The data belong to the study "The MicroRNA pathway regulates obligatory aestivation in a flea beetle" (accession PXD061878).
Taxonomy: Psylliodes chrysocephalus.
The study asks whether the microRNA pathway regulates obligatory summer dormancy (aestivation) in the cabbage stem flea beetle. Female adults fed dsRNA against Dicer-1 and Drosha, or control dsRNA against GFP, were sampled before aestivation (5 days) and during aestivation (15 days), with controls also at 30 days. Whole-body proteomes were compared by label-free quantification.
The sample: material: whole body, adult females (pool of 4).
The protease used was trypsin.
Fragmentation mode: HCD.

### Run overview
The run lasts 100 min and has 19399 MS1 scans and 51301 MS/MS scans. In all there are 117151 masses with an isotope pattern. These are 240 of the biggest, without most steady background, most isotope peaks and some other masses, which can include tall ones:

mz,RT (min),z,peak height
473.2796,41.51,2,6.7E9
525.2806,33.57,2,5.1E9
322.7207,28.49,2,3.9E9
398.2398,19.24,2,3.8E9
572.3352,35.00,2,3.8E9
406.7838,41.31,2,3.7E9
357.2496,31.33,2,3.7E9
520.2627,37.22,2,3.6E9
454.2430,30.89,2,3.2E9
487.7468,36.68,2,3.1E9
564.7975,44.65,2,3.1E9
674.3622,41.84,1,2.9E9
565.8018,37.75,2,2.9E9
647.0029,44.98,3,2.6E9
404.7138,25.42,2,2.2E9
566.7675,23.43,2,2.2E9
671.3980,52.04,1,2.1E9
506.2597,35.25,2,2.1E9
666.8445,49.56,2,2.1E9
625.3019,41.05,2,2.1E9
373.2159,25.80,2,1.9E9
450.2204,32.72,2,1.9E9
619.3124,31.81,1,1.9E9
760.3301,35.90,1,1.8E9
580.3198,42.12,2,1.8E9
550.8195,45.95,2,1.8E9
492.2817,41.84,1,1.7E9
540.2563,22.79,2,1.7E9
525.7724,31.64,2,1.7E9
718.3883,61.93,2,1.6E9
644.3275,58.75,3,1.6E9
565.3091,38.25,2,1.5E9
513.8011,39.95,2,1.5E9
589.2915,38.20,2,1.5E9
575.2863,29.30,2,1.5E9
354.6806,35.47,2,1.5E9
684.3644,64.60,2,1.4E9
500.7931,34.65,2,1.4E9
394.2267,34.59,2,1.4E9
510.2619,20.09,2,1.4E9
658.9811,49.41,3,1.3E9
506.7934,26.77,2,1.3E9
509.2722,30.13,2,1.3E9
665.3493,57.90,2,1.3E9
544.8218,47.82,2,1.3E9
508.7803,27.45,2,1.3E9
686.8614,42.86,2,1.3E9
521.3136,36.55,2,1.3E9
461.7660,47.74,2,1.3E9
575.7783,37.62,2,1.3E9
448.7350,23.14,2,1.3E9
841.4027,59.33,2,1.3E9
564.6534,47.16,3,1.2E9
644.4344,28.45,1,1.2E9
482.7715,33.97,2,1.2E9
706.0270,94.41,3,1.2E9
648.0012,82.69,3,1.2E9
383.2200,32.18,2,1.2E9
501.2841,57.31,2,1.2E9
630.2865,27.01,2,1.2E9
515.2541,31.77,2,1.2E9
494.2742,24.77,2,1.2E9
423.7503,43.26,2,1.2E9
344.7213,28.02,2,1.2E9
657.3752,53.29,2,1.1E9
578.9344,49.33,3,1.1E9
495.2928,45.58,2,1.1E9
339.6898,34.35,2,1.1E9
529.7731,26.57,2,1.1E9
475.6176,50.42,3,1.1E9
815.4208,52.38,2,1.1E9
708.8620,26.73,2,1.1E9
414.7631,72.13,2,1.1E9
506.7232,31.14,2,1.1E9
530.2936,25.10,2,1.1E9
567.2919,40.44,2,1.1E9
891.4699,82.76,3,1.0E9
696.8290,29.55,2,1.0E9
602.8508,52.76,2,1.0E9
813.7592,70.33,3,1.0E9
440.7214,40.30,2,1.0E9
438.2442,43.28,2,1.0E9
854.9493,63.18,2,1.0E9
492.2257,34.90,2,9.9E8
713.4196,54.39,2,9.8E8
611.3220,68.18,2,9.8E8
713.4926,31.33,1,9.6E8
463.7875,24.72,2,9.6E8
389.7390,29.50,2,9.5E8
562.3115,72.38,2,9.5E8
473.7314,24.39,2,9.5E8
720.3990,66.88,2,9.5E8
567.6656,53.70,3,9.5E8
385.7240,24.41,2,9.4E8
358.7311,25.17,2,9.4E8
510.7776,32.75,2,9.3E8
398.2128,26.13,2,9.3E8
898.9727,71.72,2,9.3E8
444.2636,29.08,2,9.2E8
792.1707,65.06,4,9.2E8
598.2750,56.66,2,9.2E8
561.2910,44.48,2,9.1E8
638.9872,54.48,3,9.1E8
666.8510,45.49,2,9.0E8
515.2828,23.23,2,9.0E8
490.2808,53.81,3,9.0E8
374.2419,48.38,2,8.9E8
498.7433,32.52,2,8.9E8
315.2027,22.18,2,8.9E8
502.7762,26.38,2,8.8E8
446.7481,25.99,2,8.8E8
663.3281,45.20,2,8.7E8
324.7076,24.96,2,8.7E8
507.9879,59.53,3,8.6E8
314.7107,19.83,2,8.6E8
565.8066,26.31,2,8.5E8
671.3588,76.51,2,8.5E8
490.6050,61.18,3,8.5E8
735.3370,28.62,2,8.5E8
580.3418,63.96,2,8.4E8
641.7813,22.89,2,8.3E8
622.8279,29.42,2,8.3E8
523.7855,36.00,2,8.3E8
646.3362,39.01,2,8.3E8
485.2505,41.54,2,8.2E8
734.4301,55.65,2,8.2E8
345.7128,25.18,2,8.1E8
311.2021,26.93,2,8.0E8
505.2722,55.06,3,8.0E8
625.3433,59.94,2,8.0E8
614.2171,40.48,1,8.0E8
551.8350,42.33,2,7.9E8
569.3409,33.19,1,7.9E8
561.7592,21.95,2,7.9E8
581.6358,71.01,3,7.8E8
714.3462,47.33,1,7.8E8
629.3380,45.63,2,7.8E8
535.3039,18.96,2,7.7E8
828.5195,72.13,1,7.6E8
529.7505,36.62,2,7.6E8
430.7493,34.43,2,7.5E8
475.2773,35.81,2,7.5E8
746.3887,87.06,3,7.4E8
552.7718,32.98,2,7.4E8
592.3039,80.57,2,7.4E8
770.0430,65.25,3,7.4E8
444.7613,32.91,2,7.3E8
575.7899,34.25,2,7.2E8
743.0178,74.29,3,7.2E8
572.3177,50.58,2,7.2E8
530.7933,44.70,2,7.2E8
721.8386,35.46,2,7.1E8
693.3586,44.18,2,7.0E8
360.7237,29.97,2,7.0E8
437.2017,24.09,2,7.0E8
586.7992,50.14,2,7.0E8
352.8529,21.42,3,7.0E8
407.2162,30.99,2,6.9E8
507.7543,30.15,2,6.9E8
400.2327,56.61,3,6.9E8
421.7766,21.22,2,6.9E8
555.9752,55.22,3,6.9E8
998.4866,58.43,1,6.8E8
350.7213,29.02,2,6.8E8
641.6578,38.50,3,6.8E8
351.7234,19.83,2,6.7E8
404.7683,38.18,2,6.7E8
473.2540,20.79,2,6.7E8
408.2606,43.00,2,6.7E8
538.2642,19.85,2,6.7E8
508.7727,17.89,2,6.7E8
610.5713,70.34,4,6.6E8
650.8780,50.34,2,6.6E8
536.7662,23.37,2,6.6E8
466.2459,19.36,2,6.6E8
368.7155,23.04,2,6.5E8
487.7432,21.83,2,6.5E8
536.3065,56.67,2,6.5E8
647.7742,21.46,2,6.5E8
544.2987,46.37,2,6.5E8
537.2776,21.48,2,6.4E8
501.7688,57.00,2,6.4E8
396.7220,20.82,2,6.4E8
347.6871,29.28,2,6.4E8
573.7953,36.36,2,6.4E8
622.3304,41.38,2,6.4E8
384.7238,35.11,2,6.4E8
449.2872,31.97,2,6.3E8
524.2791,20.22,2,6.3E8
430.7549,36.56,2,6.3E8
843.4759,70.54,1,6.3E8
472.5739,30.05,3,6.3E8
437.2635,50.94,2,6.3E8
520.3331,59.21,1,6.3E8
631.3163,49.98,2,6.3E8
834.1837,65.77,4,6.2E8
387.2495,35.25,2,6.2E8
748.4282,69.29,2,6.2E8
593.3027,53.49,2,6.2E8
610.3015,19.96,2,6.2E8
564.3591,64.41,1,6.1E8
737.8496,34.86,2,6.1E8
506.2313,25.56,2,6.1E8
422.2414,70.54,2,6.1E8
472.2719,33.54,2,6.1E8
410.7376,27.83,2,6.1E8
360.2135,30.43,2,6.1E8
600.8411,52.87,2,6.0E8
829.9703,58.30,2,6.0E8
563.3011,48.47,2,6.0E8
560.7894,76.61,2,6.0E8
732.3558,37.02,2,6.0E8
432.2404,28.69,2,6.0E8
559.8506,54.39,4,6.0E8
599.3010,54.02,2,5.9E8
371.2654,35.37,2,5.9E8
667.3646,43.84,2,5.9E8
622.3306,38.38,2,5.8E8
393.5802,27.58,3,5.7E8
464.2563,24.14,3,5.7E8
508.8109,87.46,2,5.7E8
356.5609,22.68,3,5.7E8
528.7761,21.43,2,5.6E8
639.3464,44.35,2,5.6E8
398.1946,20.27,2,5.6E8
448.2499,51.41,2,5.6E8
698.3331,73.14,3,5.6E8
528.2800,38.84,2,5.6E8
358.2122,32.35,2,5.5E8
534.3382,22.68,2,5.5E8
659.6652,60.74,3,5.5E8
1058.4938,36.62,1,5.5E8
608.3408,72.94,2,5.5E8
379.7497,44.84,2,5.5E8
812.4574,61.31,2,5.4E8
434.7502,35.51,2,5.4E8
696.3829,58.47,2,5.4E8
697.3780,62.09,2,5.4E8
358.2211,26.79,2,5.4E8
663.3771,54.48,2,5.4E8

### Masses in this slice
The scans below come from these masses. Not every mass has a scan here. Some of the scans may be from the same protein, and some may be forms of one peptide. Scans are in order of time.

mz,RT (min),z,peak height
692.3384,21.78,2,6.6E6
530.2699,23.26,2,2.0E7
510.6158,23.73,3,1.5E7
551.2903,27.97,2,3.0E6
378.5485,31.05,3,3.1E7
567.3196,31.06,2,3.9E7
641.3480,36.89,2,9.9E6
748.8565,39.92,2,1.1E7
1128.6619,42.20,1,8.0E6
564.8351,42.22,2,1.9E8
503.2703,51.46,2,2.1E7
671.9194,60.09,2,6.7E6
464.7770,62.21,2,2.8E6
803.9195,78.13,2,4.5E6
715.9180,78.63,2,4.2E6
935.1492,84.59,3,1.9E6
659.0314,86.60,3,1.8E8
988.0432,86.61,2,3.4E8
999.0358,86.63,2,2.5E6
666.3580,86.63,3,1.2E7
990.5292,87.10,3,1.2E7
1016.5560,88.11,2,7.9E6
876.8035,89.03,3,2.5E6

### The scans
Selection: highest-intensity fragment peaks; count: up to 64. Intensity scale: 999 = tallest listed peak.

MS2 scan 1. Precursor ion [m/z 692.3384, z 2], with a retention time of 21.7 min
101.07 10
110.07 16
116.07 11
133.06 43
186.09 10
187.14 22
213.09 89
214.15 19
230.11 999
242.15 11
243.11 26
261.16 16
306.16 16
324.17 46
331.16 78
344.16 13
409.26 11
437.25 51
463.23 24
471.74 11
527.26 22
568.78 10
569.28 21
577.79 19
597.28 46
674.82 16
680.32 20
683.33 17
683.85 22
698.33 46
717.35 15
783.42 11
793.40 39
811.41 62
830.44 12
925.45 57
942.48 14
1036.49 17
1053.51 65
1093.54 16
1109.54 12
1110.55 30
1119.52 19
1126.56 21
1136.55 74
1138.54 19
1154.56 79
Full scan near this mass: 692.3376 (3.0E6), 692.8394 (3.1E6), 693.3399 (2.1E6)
Matched peaks: 133.06 -> y1, 230.11 -> y2, 331.16 -> y3, 324.17 -> b3, 437.25 -> b4, 597.28 -> b5, 698.33 -> b6, 811.41 -> b7, 925.45 -> b8, 463.23 -> b8²⁺, 1053.51 -> b9, 527.26 -> b9²⁺, 1154.56 -> b10, 577.79 -> b10²⁺, 213.09 -> y2-NH3, 306.16 -> b3-H2O, 680.32 -> b6-H2O, 793.40 -> b7-H2O, 1036.49 -> b9-NH3, 1136.55 -> b10-H2O, 568.78 -> b10-H2O²⁺, 409.26 -> a4, 569.28 -> a5, 783.42 -> a7, 1126.56 -> a10, 683.33 -> p-H2O²⁺, 243.11 -> internal NQ, 344.16 -> internal NQT, 101.07 -> Q immonium, 110.07 -> H immonium
Call: VSHLC[+57.0215]TLNQTPN - near certain, 99%
Protein: Peptidase S1 domain-containing protein (PSYICH_LOCUS1643, A0A9P0CAT5)

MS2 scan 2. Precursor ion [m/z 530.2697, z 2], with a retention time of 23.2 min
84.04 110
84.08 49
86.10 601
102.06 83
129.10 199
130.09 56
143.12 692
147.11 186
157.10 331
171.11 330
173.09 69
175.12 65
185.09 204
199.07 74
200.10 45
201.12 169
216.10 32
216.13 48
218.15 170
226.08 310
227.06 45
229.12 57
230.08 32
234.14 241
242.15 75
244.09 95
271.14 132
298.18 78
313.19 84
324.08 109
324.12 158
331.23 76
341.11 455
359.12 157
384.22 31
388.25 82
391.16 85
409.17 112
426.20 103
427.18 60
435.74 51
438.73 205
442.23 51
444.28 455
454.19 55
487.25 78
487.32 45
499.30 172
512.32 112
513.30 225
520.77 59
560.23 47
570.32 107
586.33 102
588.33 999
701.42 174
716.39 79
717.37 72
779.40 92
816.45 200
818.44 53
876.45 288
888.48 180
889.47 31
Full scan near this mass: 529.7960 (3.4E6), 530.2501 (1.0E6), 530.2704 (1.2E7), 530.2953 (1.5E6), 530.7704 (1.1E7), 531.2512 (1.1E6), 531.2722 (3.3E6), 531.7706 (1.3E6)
Matched peaks: 147.11 -> y1, 234.14 -> y2, 444.28 -> y4, 588.33 -> y6, 701.42 -> y7, 816.45 -> y8, 244.09 -> b2, 359.12 -> b3, 129.10 -> y1-H2O, 130.09 -> y1-NH3, 216.13 -> y2-H2O, 513.30 -> y5-H2O, 570.32 -> y6-H2O, 226.08 -> b2-H2O, 227.06 -> b2-NH3, 341.11 -> b3-H2O, 454.19 -> b4-H2O, 102.06 -> a1, 216.10 -> a2, 157.10 -> internal SP-CO, 185.09 -> internal SP, 201.12 -> internal LS, 229.12 -> internal DL, 230.08 -> internal ND, 298.18 -> internal SPL, 84.04 -> E-H2O immonium, 84.08 -> K-NH3 immonium, 86.10 -> L/I immonium
Call: ENDLGSPLSK - near certain, 99%
Protein: Peptidase S1 domain-containing protein (PSYICH_LOCUS1643, A0A9P0CAT5)
Probable co-eluting peptide: GIATNDVGIAK, 2+, precursor 529.80. Ions: 171.11 -> b2, 218.15 -> y2, 242.15 -> b3, 331.23 -> y3, 388.25 -> y4, 487.32 -> y5, 716.39 -> y7

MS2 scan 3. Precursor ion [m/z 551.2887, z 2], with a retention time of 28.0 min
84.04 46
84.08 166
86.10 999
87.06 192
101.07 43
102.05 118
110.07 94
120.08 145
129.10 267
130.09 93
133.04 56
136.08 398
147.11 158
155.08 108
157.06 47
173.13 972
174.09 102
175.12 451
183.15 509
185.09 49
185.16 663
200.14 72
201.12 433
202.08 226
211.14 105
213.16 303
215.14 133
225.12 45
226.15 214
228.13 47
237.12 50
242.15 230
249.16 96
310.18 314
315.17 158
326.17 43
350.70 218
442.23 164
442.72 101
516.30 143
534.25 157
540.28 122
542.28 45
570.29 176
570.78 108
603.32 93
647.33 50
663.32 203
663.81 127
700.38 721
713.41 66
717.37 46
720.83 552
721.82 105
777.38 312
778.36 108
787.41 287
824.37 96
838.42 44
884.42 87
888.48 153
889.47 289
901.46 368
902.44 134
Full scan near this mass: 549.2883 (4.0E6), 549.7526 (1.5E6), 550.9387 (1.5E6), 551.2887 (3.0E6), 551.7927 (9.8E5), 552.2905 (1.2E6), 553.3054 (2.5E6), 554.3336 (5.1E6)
Matched peaks: 175.12 -> y1, 516.30 -> y4, 700.38 -> y6, 350.70 -> y6²⁺, 787.41 -> y7, 901.46 -> y8, 201.12 -> b2, 315.17 -> b3, 442.23 -> y8-H2O²⁺, 442.72 -> y8-NH3²⁺, 173.13 -> a2, 542.28 -> p-H2O²⁺, 86.10 -> L/I immonium, 87.06 -> N immonium
Call: SLNSPSPLMR - near certain, 99%
Protein: Uncharacterized protein (PSYICH_LOCUS4608, A0A9P0G9U7)

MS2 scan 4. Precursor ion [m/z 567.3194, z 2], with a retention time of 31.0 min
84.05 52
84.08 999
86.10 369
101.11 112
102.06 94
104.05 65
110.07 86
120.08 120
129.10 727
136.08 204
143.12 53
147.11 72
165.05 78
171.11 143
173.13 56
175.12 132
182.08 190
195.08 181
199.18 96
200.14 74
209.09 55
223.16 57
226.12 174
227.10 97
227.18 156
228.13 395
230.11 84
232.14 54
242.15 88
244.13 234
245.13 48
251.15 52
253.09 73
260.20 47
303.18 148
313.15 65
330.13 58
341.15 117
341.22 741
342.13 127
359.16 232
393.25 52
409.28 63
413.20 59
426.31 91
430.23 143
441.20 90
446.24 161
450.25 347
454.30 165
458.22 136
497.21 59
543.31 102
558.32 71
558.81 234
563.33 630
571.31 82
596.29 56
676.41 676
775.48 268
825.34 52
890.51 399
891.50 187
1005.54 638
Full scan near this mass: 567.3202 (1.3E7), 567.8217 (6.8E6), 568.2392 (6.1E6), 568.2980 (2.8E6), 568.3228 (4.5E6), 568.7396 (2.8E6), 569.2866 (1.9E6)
Matched peaks: 175.12 -> y1, 232.14 -> y2, 303.18 -> y3, 450.25 -> y4, 563.33 -> y5, 676.41 -> y6, 775.48 -> y7, 890.51 -> y8, 1005.54 -> y9, 244.13 -> b2, 359.16 -> b3, 458.22 -> b4, 571.31 -> b5, 226.12 -> b2-H2O, 227.10 -> b2-NH3, 342.13 -> b3-NH3, 441.20 -> b4-NH3, 101.11 -> a1, 430.23 -> a4, 543.31 -> a5, 558.32 -> p-H2O²⁺, 558.81 -> p-NH3²⁺, 199.18 -> internal IL-CO, 227.18 -> internal IL, 330.13 -> internal DDV, 84.08 -> K-NH3 immonium, 86.10 -> L/I immonium, 120.08 -> F immonium
Call: KDDVILFAGR - toss-up, 50%; KDDVIIFAGR - toss-up, 50%
Leucine and isoleucine cannot be told apart here.
Protein: Serpin domain-containing protein (PSYICH_LOCUS8965, A0A9P0GFL0)

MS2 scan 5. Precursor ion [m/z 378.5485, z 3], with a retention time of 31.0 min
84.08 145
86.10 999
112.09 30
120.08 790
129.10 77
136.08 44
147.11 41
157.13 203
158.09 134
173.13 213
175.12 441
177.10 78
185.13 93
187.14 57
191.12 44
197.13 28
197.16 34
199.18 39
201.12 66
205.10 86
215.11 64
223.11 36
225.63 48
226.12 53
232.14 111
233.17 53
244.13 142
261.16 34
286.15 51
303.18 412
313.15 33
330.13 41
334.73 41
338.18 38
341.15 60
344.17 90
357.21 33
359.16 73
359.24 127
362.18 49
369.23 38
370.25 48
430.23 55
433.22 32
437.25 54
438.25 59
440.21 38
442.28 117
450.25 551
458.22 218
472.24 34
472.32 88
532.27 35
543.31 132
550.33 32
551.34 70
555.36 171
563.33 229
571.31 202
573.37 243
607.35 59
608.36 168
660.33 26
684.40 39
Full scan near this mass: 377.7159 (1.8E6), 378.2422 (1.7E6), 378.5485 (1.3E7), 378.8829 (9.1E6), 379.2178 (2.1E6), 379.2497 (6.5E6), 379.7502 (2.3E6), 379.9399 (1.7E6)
Matched peaks: 175.12 -> y1, 232.14 -> y2, 303.18 -> y3, 450.25 -> y4, 225.63 -> y4²⁺, 563.33 -> y5, 244.13 -> b2, 359.16 -> b3, 458.22 -> b4, 571.31 -> b5, 684.40 -> b6, 158.09 -> y1-NH3, 215.11 -> y2-NH3, 286.15 -> y3-NH3, 433.22 -> y4-NH3, 226.12 -> b2-H2O, 341.15 -> b3-H2O, 440.21 -> b4-H2O, 430.23 -> a4, 543.31 -> a5, 233.17 -> internal LF-CO, 261.16 -> internal LF, 330.13 -> internal DDV, 84.08 -> K-NH3 immonium, 86.10 -> L/I immonium, 112.09 -> R-NH3 immonium, 120.08 -> F immonium
Call: KDDVILFAGR - toss-up, 50%; KDDVIIFAGR - toss-up, 50%
Leucine and isoleucine cannot be told apart here.
Protein: Serpin domain-containing protein (PSYICH_LOCUS8965, A0A9P0GFL0)

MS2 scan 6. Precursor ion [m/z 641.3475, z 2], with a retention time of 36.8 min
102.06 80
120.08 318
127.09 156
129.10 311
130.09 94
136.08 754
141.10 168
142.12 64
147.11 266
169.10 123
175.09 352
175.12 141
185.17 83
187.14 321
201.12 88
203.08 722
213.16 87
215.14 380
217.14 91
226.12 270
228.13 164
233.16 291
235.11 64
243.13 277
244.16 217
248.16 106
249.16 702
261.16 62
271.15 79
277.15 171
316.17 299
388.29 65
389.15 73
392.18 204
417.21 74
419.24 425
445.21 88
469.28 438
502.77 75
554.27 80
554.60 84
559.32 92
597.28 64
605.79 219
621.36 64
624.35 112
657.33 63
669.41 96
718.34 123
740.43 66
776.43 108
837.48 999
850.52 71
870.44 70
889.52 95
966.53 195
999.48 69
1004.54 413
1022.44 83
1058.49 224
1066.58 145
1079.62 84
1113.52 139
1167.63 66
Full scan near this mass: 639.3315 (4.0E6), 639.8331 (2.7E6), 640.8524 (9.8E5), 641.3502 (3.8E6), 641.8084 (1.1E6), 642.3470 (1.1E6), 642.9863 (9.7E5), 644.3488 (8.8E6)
Matched peaks: 147.11 -> y1, 244.16 -> y2, 469.28 -> y4, 740.43 -> y7, 837.48 -> y8, 419.24 -> y8²⁺, 966.53 -> y9, 203.08 -> b2, 316.17 -> b3, 445.21 -> b4, 129.10 -> y1-H2O, 130.09 -> y1-NH3, 175.09 -> a2, 417.21 -> a4, 102.06 -> E immonium
Call: AMIEPASLPQPK - near certain, 99%
Protein: Serpin domain-containing protein (PSYICH_LOCUS8965, A0A9P0GFL0)

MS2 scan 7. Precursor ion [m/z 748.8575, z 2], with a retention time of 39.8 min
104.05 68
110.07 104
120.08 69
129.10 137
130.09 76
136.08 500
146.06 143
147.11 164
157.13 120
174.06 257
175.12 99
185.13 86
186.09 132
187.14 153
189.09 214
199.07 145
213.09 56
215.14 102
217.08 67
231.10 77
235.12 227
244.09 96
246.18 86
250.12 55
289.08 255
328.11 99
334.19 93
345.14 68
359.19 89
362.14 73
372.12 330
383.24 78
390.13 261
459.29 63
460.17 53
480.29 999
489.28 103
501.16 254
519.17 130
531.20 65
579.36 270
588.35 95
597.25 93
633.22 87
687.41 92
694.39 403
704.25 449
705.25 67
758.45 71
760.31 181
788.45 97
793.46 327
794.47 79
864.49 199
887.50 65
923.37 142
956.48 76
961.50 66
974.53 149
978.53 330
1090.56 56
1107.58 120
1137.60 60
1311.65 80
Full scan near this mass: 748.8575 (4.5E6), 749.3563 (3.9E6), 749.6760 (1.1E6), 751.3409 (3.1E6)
Matched peaks: none made
Call: unassigned

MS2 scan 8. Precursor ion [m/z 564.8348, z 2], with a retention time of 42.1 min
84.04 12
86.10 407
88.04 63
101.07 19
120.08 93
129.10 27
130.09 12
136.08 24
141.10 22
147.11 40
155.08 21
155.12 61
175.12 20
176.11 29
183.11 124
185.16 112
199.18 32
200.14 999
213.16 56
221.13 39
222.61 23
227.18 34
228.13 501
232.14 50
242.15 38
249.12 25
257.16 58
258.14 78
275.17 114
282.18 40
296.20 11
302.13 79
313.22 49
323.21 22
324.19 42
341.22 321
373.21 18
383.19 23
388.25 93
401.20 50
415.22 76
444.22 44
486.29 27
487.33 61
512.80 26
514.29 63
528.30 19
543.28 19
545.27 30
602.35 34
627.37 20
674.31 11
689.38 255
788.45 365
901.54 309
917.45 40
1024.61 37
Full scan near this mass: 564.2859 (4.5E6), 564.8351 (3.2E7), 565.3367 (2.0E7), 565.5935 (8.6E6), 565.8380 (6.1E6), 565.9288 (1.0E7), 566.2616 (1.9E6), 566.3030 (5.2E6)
Matched peaks: 147.11 -> y1, 275.17 -> y2, 388.25 -> y3, 487.33 -> y4, 602.35 -> y5, 689.38 -> y6, 788.45 -> y7, 901.54 -> y8, 228.13 -> b2, 341.22 -> b3, 129.10 -> y1-H2O, 130.09 -> y1-NH3, 257.16 -> y2-H2O, 258.14 -> y2-NH3, 323.21 -> b3-H2O, 324.19 -> b3-NH3, 200.14 -> a2, 313.22 -> a3, 185.16 -> internal LV-CO, 199.18 -> internal LL-CO, 213.16 -> internal LV, 227.18 -> internal LL, 242.15 -> internal IQ, 302.13 -> internal VSD, 401.20 -> internal VSDV, 415.22 -> internal LVSD, 84.04 -> Q-NH3 immonium, 86.10 -> L/I immonium, 88.04 -> D immonium, 101.07 -> Q immonium
Call: NLLVSDVIQK - near certain, 99%
Protein: Serpin domain-containing protein (PSYICH_LOCUS8965, A0A9P0GFL0)

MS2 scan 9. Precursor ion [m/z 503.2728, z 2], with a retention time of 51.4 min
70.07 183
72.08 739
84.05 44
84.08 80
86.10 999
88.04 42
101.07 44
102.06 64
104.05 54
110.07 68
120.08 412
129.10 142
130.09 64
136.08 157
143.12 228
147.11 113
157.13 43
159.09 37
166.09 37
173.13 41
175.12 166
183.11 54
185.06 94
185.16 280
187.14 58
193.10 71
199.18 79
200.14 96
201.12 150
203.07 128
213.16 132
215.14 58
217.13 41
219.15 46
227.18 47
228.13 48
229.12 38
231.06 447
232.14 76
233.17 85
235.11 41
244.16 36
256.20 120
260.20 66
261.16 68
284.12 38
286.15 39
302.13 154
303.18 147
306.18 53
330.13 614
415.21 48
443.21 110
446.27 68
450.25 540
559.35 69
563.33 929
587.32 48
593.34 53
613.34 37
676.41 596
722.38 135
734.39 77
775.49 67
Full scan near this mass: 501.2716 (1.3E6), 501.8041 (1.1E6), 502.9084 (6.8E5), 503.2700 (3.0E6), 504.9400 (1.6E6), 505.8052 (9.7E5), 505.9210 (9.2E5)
Matched peaks: 175.12 -> y1, 232.14 -> y2, 303.18 -> y3, 450.25 -> y4, 563.33 -> y5, 676.41 -> y6, 775.49 -> y7, 231.06 -> b2, 330.13 -> b3, 443.21 -> b4, 286.15 -> y3-NH3, 88.04 -> a1, 203.07 -> a2, 302.13 -> a3, 185.16 -> internal VI-CO, 199.18 -> internal IL-CO, 213.16 -> internal VI, 227.18 -> internal IL, 233.17 -> internal LF-CO, 261.16 -> internal LF, 72.08 -> V immonium, 86.10 -> L/I immonium, 120.08 -> F immonium
Call: DDVILFAGR - toss-up, 50%; DDVIIFAGR - toss-up, 50%
Leucine and isoleucine cannot be told apart here.
Protein: Serpin domain-containing protein (PSYICH_LOCUS8965, A0A9P0GFL0)

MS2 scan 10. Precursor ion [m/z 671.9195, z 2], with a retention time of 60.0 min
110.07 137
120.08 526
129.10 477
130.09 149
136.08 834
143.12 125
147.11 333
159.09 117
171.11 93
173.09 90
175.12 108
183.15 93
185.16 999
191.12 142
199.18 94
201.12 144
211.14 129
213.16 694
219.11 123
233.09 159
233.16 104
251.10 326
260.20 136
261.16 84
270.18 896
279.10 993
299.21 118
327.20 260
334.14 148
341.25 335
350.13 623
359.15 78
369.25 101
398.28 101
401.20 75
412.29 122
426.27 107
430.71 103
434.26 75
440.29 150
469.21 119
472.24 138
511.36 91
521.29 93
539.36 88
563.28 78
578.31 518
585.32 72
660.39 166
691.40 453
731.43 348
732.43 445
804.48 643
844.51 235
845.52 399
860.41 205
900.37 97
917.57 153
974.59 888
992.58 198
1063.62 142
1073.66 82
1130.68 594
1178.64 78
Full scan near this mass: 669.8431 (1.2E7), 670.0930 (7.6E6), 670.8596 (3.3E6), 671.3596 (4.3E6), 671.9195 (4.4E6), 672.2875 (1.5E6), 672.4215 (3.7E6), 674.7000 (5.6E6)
Matched peaks: 147.11 -> y1, 434.26 -> y4, 578.31 -> y6, 691.40 -> y7, 804.48 -> y8, 917.57 -> y9, 974.59 -> y10, 1073.66 -> y11, 1130.68 -> y12, 213.16 -> b2, 270.18 -> b3, 369.25 -> b4, 426.27 -> b5, 539.36 -> b6, 129.10 -> y1-H2O, 130.09 -> y1-NH3, 185.16 -> a2, 341.25 -> a4, 398.28 -> a5, 511.36 -> a6, 143.12 -> internal LG-CO, 171.11 -> internal LG, 201.12 -> internal TV, 327.20 -> internal LGVG
Call: VLGVGIILGSSTVK - near certain, 99%
Protein: Mannose-P-dolichol utilization defect 1 protein homolog (PSYICH_LOCUS11896, A0A9P0GFI8)

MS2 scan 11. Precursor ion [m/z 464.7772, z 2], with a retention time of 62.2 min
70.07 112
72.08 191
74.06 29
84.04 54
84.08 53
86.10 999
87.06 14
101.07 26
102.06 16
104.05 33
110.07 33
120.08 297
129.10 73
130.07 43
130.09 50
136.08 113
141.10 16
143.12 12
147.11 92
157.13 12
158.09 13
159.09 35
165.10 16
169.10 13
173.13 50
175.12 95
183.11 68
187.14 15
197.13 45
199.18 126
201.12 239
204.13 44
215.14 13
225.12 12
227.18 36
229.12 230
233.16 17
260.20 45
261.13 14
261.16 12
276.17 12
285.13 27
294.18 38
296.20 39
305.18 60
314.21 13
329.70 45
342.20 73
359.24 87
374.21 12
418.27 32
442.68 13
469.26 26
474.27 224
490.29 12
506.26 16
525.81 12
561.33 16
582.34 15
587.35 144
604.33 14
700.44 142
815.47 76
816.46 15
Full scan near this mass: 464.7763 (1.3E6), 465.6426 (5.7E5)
Matched peaks: 175.12 -> y1, 359.24 -> y3, 474.27 -> y4, 587.35 -> y5, 294.18 -> y5²⁺, 700.44 -> y6, 815.47 -> y7, 229.12 -> b2, 342.20 -> b3, 158.09 -> y1-NH3, 201.12 -> a2, 314.21 -> a3, 199.18 -> internal LL-CO, 227.18 -> internal LL, 86.10 -> L/I immonium
Call: LDLLDAIR - near certain, 99%
Protein: DnaJ homolog l(2)tid, mitochondrial (PSYICH_LOCUS7372, A0A9P0CVP0)

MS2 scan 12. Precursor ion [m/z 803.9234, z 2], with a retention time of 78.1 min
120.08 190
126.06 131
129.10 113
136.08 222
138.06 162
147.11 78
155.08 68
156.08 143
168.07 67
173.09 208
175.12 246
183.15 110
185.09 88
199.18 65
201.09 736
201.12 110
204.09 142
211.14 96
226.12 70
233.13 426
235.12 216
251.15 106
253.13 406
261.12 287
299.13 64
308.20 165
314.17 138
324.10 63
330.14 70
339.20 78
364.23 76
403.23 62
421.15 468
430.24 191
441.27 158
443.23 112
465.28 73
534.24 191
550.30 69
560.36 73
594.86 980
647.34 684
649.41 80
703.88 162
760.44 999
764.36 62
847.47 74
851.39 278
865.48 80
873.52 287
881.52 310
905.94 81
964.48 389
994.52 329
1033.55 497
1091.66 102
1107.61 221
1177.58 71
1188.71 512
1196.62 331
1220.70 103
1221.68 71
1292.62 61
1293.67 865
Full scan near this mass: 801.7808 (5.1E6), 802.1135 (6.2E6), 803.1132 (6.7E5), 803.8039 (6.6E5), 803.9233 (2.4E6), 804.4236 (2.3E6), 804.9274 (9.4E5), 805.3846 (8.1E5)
Matched peaks: 175.12 -> y1, 403.23 -> y3, 550.30 -> y4, 760.44 -> y6, 873.52 -> y7, 1033.55 -> y8, 1196.62 -> y9, 1293.67 -> y10, 647.34 -> y10²⁺, 703.88 -> y11²⁺, 201.09 -> b2, 314.17 -> b3, 173.09 -> a2, 183.15 -> internal LP-CO, 211.14 -> internal LP, 233.13 -> internal PY-CO, 261.12 -> internal PY, 324.10 -> internal YC[+57.0215], 421.15 -> internal PYC[+57.0215], 534.24 -> internal LPYC[+57.0215], 120.08 -> F immonium, 136.08 -> Y immonium
Call: AELPYC[+57.0215]LPLFLDR - very likely, 90%
Protein: Uncharacterized protein (PSYICH_LOCUS4608, A0A9P0G9U7)

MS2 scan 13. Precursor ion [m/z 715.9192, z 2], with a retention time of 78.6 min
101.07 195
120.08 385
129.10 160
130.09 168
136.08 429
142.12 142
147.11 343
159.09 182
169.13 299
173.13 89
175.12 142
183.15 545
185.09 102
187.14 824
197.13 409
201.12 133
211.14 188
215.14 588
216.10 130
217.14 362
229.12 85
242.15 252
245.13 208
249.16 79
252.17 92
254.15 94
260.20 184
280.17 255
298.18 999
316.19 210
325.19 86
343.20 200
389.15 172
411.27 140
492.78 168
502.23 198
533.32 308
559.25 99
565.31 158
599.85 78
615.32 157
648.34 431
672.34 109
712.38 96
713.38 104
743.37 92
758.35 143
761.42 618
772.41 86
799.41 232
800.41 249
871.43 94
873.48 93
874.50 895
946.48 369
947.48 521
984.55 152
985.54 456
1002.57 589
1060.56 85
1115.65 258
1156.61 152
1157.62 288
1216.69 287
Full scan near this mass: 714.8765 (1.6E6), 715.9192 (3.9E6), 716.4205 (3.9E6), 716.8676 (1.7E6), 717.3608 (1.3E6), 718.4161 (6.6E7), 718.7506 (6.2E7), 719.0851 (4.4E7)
Matched peaks: 147.11 -> y1, 260.20 -> y2, 533.32 -> y4, 648.34 -> y5, 761.42 -> y6, 874.50 -> y7, 1002.57 -> y8, 1115.65 -> y9, 1216.69 -> y10, 215.14 -> b2, 316.19 -> b3, 129.10 -> y1-H2O, 130.09 -> y1-NH3, 984.55 -> y8-H2O, 985.54 -> y8-NH3, 492.78 -> y8-H2O²⁺, 599.85 -> y10-H2O²⁺, 197.13 -> b2-H2O, 298.18 -> b3-H2O, 187.14 -> a2, 201.12 -> internal ID-CO, 229.12 -> internal ID, 242.15 -> internal LQ, 325.19 -> internal TLQ-H2O, 343.20 -> internal TLQ, 389.15 -> internal IDC[+57.0215], 502.23 -> internal LIDC[+57.0215], 101.07 -> Q immonium
Call: LTTLQLIDC[+57.0215]LIK - near certain, 99%
Protein: Uncharacterized protein (PSYICH_LOCUS4608, A0A9P0G9U7)

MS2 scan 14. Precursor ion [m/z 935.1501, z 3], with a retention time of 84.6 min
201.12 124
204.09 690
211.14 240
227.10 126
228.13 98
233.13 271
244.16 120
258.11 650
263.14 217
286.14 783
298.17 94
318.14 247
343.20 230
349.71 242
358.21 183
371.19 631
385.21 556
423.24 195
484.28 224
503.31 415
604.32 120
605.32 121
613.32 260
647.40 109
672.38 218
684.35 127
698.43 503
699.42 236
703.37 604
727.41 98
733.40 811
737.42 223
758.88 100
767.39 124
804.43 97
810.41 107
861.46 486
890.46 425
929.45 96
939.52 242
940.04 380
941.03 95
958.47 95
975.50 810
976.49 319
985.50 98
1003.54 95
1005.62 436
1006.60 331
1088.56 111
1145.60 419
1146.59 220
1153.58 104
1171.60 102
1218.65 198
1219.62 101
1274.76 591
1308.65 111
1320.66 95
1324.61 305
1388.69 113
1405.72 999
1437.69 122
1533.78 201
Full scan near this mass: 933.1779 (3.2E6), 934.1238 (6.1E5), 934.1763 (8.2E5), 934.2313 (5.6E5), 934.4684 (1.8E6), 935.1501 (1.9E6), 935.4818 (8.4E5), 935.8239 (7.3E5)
Matched peaks: 423.24 -> y3, 733.40 -> y6, 861.46 -> y8, 975.50 -> y9, 1145.60 -> y11, 1405.72 -> y13, 703.37 -> y13²⁺, 1533.78 -> y14, 1153.58 -> y21²⁺, 286.14 -> b3, 385.21 -> b4, 1171.60 -> b11, 958.47 -> y9-NH3, 1388.69 -> y13-NH3, 758.88 -> y14-NH3²⁺, 737.42 -> b8-H2O, 318.14 -> internal PYG
Call: DGIVIGTVTWEVQPYGINGAPNVFTR - near certain, 99%
Protein: Peptidase S1 domain-containing protein (PSYICH_LOCUS1643, A0A9P0CAT5)

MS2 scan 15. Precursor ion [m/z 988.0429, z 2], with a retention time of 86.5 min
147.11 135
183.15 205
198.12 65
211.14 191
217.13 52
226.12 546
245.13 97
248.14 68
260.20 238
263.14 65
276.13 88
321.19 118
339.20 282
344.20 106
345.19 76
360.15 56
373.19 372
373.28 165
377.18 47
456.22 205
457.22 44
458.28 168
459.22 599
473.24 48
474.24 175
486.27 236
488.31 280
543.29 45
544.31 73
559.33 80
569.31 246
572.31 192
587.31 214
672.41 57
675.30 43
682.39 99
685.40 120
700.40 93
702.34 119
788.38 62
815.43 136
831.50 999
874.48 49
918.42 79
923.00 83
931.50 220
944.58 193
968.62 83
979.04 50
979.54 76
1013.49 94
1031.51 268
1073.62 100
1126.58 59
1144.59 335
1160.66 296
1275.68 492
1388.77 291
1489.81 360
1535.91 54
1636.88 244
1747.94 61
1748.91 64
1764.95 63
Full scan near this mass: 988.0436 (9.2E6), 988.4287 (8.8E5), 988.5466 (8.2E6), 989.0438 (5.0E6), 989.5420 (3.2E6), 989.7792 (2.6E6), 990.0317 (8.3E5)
Matched peaks: 147.11 -> y1, 260.20 -> y2, 373.28 -> y3, 488.31 -> y4, 831.50 -> y7, 944.58 -> y8, 1073.62 -> y9, 1160.66 -> y10, 1275.68 -> y11, 1388.77 -> y12, 1489.81 -> y13, 1636.88 -> y14, 1764.95 -> y15, 931.50 -> y16²⁺, 211.14 -> b2, 339.20 -> b3, 486.27 -> b4, 700.40 -> b6, 815.43 -> b7, 1031.51 -> b9, 1144.59 -> b10, 923.00 -> y16-NH3²⁺, 321.19 -> b3-H2O, 569.31 -> b5-H2O, 682.39 -> b6-H2O, 1013.49 -> b9-H2O, 1126.58 -> b10-H2O, 183.15 -> a2, 458.28 -> a4, 672.41 -> a6, 979.04 -> p-H2O²⁺, 979.54 -> p-NH3²⁺, 198.12 -> internal PQ-CO, 217.13 -> internal PF-CO, 226.12 -> internal PQ, 245.13 -> internal PF, 248.14 -> internal QF-CO, 276.13 -> internal QF, 344.20 -> internal PFV, 373.19 -> internal PQF, 377.18 -> internal QFT, 459.22 -> internal PFVD, 474.24 -> internal PQFT, 572.31 -> internal PFVDI, 702.34 -> internal PQFTID
Call: LPQFTIDSEIPFVDILK - near certain, 99%
Protein: Serpin domain-containing protein (PSYICH_LOCUS8965, A0A9P0GFL0)

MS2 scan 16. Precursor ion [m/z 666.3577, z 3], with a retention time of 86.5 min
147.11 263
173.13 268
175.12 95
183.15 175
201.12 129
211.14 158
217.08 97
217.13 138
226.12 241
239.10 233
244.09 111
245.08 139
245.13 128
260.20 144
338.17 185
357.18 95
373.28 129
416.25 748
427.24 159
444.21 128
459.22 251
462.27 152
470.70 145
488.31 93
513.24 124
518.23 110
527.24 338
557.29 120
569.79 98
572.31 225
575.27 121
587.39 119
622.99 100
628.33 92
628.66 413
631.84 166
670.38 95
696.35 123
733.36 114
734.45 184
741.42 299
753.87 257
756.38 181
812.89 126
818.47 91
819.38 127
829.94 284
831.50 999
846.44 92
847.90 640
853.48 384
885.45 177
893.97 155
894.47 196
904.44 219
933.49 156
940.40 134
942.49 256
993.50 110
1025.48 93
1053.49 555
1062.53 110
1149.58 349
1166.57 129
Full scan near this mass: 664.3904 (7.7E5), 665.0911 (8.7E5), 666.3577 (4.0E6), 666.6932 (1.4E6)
Relative to scan 15, the neutral mass is about 21.98 Da heavier. Shared peaks include scan 15's b2, y1, y2, y3, y4 and y7. Shifted by that mass, divided by the ion's charge: that scan's b9 to 1053.49, b10 to 1166.57, y16²⁺ to 942.49.
Matched peaks: 147.11 -> y1, 260.20 -> y2, 373.28 -> y3, 488.31 -> y4, 734.45 -> y6, 831.50 -> y7, 416.25 -> y7²⁺, 829.94 -> y14²⁺, 893.97 -> y15²⁺, 942.49 -> y16²⁺, 628.66 -> y16³⁺, 211.14 -> b2, 1053.49 -> b9, 1166.57 -> b10, 933.49 -> y16-H2O²⁺, 183.15 -> a2, 459.22 -> internal PFVD, 572.31 -> internal PFVDI, 894.47 -> y15²⁺ M+1
Call: LPQFTIDSEIPFVDILK + a sodium ion in place of a proton (+21.982 Da) (site open) - very likely, 90%
Protein: Serpin domain-containing protein (PSYICH_LOCUS8965, A0A9P0GFL0)

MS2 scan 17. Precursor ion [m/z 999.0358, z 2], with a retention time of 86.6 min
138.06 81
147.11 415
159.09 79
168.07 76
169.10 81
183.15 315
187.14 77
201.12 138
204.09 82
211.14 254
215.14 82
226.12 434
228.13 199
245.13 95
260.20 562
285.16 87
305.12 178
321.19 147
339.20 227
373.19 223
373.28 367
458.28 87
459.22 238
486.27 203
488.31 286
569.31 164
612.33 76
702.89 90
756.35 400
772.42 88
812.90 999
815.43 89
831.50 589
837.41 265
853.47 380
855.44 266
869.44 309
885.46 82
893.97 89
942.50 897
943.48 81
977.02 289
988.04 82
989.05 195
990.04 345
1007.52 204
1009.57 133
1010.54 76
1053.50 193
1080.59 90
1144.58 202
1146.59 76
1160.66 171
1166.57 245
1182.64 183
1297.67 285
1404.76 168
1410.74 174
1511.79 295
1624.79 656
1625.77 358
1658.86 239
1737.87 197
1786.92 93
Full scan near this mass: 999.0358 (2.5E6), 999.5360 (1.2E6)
Same neutral mass as scan 16, in a different charge state and at about the same time. A modification may sit on another residue here, which would move the fragments between the two sites. Shared peaks include that scan's b10, y1, y2, y3, y4, y7, y15²⁺ and y16²⁺.
Matched peaks: 147.11 -> y1, 260.20 -> y2, 373.28 -> y3, 488.31 -> y4, 831.50 -> y7, 1160.66 -> y10, 1297.67 -> y11, 1410.74 -> y12, 1511.79 -> y13, 1658.86 -> y14, 1786.92 -> y15, 893.97 -> y15²⁺, 942.50 -> y16²⁺, 211.14 -> b2, 339.20 -> b3, 486.27 -> b4, 837.41 -> b7, 1053.50 -> b9, 1166.57 -> b10, 1624.79 -> b14, 1737.87 -> b15, 885.46 -> y15-NH3²⁺, 321.19 -> b3-H2O, 569.31 -> b5-H2O, 183.15 -> a2, 458.28 -> a4, 990.04 -> p-H2O²⁺, 187.14 -> internal TI-CO, 215.14 -> internal TI, 226.12 -> internal PQ, 245.13 -> internal PF, 373.19 -> internal PQF, 459.22 -> internal PFVD
Call: LPQFTIDSEIPFVDILK with a sodium ion in place of a proton (+21.982 Da) (unlocalised) - very likely, 90%
Protein: Serpin domain-containing protein (PSYICH_LOCUS8965, A0A9P0GFL0)

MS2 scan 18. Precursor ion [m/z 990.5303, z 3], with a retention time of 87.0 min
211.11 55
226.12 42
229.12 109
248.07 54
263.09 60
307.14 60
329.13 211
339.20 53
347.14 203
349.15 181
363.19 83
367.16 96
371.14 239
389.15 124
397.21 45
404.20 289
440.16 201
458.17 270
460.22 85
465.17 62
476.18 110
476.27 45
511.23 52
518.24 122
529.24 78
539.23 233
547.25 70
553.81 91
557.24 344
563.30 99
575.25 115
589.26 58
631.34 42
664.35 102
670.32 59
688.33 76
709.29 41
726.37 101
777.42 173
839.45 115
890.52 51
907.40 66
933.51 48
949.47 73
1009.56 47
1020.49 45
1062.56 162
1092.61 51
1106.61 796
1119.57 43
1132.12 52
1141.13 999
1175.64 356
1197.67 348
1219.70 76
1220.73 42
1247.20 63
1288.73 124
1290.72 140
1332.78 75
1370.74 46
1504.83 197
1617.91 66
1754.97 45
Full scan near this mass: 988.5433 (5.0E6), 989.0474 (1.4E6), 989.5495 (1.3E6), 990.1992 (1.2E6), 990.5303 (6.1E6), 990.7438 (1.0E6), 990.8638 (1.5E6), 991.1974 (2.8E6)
Matched peaks: 363.19 -> y3, 476.27 -> y4, 563.30 -> y5, 726.37 -> y6, 839.45 -> y7, 1009.56 -> y9, 1106.61 -> y10, 553.81 -> y10²⁺, 1219.70 -> y11, 1332.78 -> y12, 1504.83 -> y14, 1617.91 -> y15, 1754.97 -> y16, 1092.61 -> y21²⁺, 1141.13 -> y22²⁺, 1197.67 -> y23²⁺, 1247.20 -> y24²⁺, 1290.72 -> y25²⁺, 1370.74 -> y26²⁺, 229.12 -> b2, 389.15 -> b3, 476.18 -> b4, 575.25 -> b5, 688.33 -> b6, 1132.12 -> y22-H2O²⁺, 211.11 -> b2-H2O, 371.14 -> b3-H2O, 458.17 -> b4-H2O, 557.24 -> b5-H2O, 670.32 -> b6-H2O, 547.25 -> a5, 226.12 -> internal PGA, 248.07 -> internal C[+57.0215]S, 329.13 -> internal VC[+57.0215]S-H2O, 339.20 -> internal LPGA, 347.14 -> internal VC[+57.0215]S, 460.22 -> internal C[+57.0215]SVL
Call: EVC[+57.0215]SVLPGALSTHIGDLIPGILYSLSEK isolated at M+1 - near certain, 99%
Protein: Uncharacterized protein (PSYICH_LOCUS4608, A0A9P0G9U7)

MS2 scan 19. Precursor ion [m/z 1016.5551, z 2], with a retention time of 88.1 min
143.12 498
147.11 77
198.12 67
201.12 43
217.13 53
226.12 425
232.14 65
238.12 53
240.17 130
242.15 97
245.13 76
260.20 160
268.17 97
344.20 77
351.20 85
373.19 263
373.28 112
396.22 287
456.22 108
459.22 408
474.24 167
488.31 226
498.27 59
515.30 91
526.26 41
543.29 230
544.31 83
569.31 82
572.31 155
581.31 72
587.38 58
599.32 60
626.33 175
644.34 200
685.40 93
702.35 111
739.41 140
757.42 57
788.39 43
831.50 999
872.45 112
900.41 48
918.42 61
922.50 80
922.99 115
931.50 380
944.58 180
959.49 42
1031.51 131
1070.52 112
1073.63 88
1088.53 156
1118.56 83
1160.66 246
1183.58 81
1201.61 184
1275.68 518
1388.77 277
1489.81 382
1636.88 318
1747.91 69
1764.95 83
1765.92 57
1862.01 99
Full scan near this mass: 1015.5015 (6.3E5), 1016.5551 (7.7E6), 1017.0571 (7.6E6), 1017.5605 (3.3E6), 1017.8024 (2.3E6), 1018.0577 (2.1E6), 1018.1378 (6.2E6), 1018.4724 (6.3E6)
Against scan 15, the neutral mass is about 57.02 Da heavier. The peaks in common include that scan's y9, y10, y11, y12, y13, y14, y15 and y16²⁺. Moved by the same mass: scan 15's b2 to 268.17, b3 to 396.22, b4 to 543.29, b6 to 757.42, b7 to 872.45.
Matched peaks: 147.11 -> y1, 260.20 -> y2, 373.28 -> y3, 488.31 -> y4, 587.38 -> y5, 831.50 -> y7, 944.58 -> y8, 1073.63 -> y9, 1160.66 -> y10, 1275.68 -> y11, 1388.77 -> y12, 1489.81 -> y13, 1636.88 -> y14, 1764.95 -> y15, 1862.01 -> y16, 931.50 -> y16²⁺, 268.17 -> b2, 396.22 -> b3, 543.29 -> b4, 644.34 -> b5, 757.42 -> b6, 872.45 -> b7, 959.49 -> b8, 1088.53 -> b9, 1201.61 -> b10, 1747.91 -> y15-NH3, 922.50 -> y16-H2O²⁺, 922.99 -> y16-NH3²⁺, 526.26 -> b4-NH3, 626.33 -> b5-H2O, 739.41 -> b6-H2O, 1070.52 -> b9-H2O, 143.12 -> a1, 240.17 -> a2, 515.30 -> a4, 198.12 -> internal PQ-CO, 217.13 -> internal PF-CO, 226.12 -> internal PQ, 245.13 -> internal PF, 344.20 -> internal PFV, 373.19 -> internal PQF, 459.22 -> internal PFVD, 474.24 -> internal PQFT, 572.31 -> internal PFVDI, 702.35 -> internal PQFTID
Call: [+57.0215]-LPQFTIDSEIPFVDILK - likely, 65%; none of these - long shot, 35%
Protein: Serpin domain-containing protein (PSYICH_LOCUS8965, A0A9P0GFL0), if the peptide is right

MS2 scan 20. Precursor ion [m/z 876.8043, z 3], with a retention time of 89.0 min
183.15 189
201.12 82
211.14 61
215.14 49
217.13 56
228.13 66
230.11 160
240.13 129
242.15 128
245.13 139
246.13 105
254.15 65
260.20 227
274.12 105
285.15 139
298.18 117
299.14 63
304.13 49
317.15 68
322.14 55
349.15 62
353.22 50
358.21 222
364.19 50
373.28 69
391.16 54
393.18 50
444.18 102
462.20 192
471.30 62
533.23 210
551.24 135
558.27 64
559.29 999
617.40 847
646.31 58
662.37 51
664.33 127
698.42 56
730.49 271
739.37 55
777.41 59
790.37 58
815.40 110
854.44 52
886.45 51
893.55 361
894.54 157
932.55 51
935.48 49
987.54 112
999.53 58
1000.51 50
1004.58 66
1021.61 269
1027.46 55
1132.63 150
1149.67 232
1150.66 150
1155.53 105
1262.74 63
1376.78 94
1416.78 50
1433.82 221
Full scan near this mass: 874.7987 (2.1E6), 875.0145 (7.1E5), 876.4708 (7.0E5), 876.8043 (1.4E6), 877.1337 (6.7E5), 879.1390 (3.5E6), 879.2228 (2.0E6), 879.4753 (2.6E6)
Matched peaks: 260.20 -> y2, 373.28 -> y3, 617.40 -> y5, 730.49 -> y6, 893.55 -> y7, 1021.61 -> y8, 1149.67 -> y9, 1262.74 -> y10, 1433.82 -> y12, 230.11 -> b3, 317.15 -> b4, 551.24 -> b6, 664.33 -> b7, 1004.58 -> y8-NH3, 1132.63 -> y9-NH3, 1416.78 -> y12-NH3, 299.14 -> b4-H2O, 462.20 -> b5-H2O, 533.23 -> b6-H2O, 646.31 -> b7-H2O, 790.37 -> b9-H2O, 183.15 -> internal LP-CO, 201.12 -> internal SI, 211.14 -> internal LP, 217.13 -> internal PF-CO, 228.13 -> internal NL, 242.15 -> internal LQ, 245.13 -> internal PF, 246.13 -> internal IC[+57.0215]-CO, 274.12 -> internal IC[+57.0215], 285.15 -> internal IGN, 304.13 -> internal ASY-H2O, 322.14 -> internal ASY, 358.21 -> internal LPF, 471.30 -> internal LPFI
Call: SAASYALGSIC[+57.0215]IGNLQQYLPFILK isolated at M+1 - near certain, 99%
Protein: Uncharacterized protein (PSYICH_LOCUS4608, A0A9P0G9U7)

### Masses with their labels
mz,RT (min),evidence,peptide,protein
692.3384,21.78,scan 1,VSHLC[+57.0215]TLNQTPN,Peptidase S1 domain-containing protein (A0A9P0CAT5)
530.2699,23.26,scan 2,ENDLGSPLSK,Peptidase S1 domain-containing protein (A0A9P0CAT5)
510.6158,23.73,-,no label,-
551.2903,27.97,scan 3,SLNSPSPLMR,Uncharacterized protein (A0A9P0G9U7)
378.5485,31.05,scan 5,KDDVILFAGR (I or L uncertain),Serpin domain-containing protein (A0A9P0GFL0)
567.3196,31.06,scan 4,KDDVILFAGR (I or L uncertain),Serpin domain-containing protein (A0A9P0GFL0)
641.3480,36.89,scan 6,AMIEPASLPQPK,Serpin domain-containing protein (A0A9P0GFL0)
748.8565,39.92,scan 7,no label,-
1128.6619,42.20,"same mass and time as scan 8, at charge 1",NLLVSDVIQK,Serpin domain-containing protein (A0A9P0GFL0)
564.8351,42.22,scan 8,NLLVSDVIQK,Serpin domain-containing protein (A0A9P0GFL0)
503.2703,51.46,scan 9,DDVILFAGR (I or L uncertain),Serpin domain-containing protein (A0A9P0GFL0)
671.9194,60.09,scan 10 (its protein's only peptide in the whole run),VLGVGIILGSSTVK,Mannose-P-dolichol utilization defect 1 protein homolog (A0A9P0GFI8) (rests on one peptide)
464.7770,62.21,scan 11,LDLLDAIR,"DnaJ homolog l(2)tid, mitochondrial (A0A9P0CVP0)"
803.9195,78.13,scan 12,AELPYC[+57.0215]LPLFLDR,Uncharacterized protein (A0A9P0G9U7)
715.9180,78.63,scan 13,LTTLQLIDC[+57.0215]LIK,Uncharacterized protein (A0A9P0G9U7)
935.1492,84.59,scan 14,DGIVIGTVTWEVQPYGINGAPNVFTR,Peptidase S1 domain-containing protein (A0A9P0CAT5)
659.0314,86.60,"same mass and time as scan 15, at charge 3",LPQFTIDSEIPFVDILK,Serpin domain-containing protein (A0A9P0GFL0)
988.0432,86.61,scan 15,LPQFTIDSEIPFVDILK,Serpin domain-containing protein (A0A9P0GFL0)
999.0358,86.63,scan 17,"LPQFTIDSEIPFVDILK plus a sodium ion in place of a proton (+21.982 Da), site not determined",Serpin domain-containing protein (A0A9P0GFL0)
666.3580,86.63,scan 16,"LPQFTIDSEIPFVDILK and a sodium ion in place of a proton (+21.982 Da), position not fixed by the fragments",Serpin domain-containing protein (A0A9P0GFL0)
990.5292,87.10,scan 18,EVC[+57.0215]SVLPGALSTHIGDLIPGILYSLSEK isolated at M+1,Uncharacterized protein (A0A9P0G9U7)
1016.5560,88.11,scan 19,[+57.0215]-LPQFTIDSEIPFVDILK (uncertain),"Serpin domain-containing protein (A0A9P0GFL0), if the peptide is right"
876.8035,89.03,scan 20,SAASYALGSIC[+57.0215]IGNLQQYLPFILK isolated at M+1,Uncharacterized protein (A0A9P0G9U7)

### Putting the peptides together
- Scans 1, 2 and 14: 3 peptides of Peptidase S1 domain-containing protein (PSYICH_LOCUS1643, A0A9P0CAT5). These scans cover residues 186-197 and 200-235 of its 251 residues.
- Scans 3, 12, 13, 18 and 20: 5 peptides of Uncharacterized protein (PSYICH_LOCUS4608, A0A9P0G9U7). These scans cover residues 2283-2310, 2429-2441, 2490-2501, 2698-2721 and 2802-2811 of its 3032 residues.
- Scans 4, 5, 6, 8, 9, 15, 16 and 17: 5 peptides of Serpin domain-containing protein (PSYICH_LOCUS8965, A0A9P0GFL0). These scans cover residues 286-302, 325-334, 358-369 and 383-392 of its 397 residues. Scan 19 may belong here too.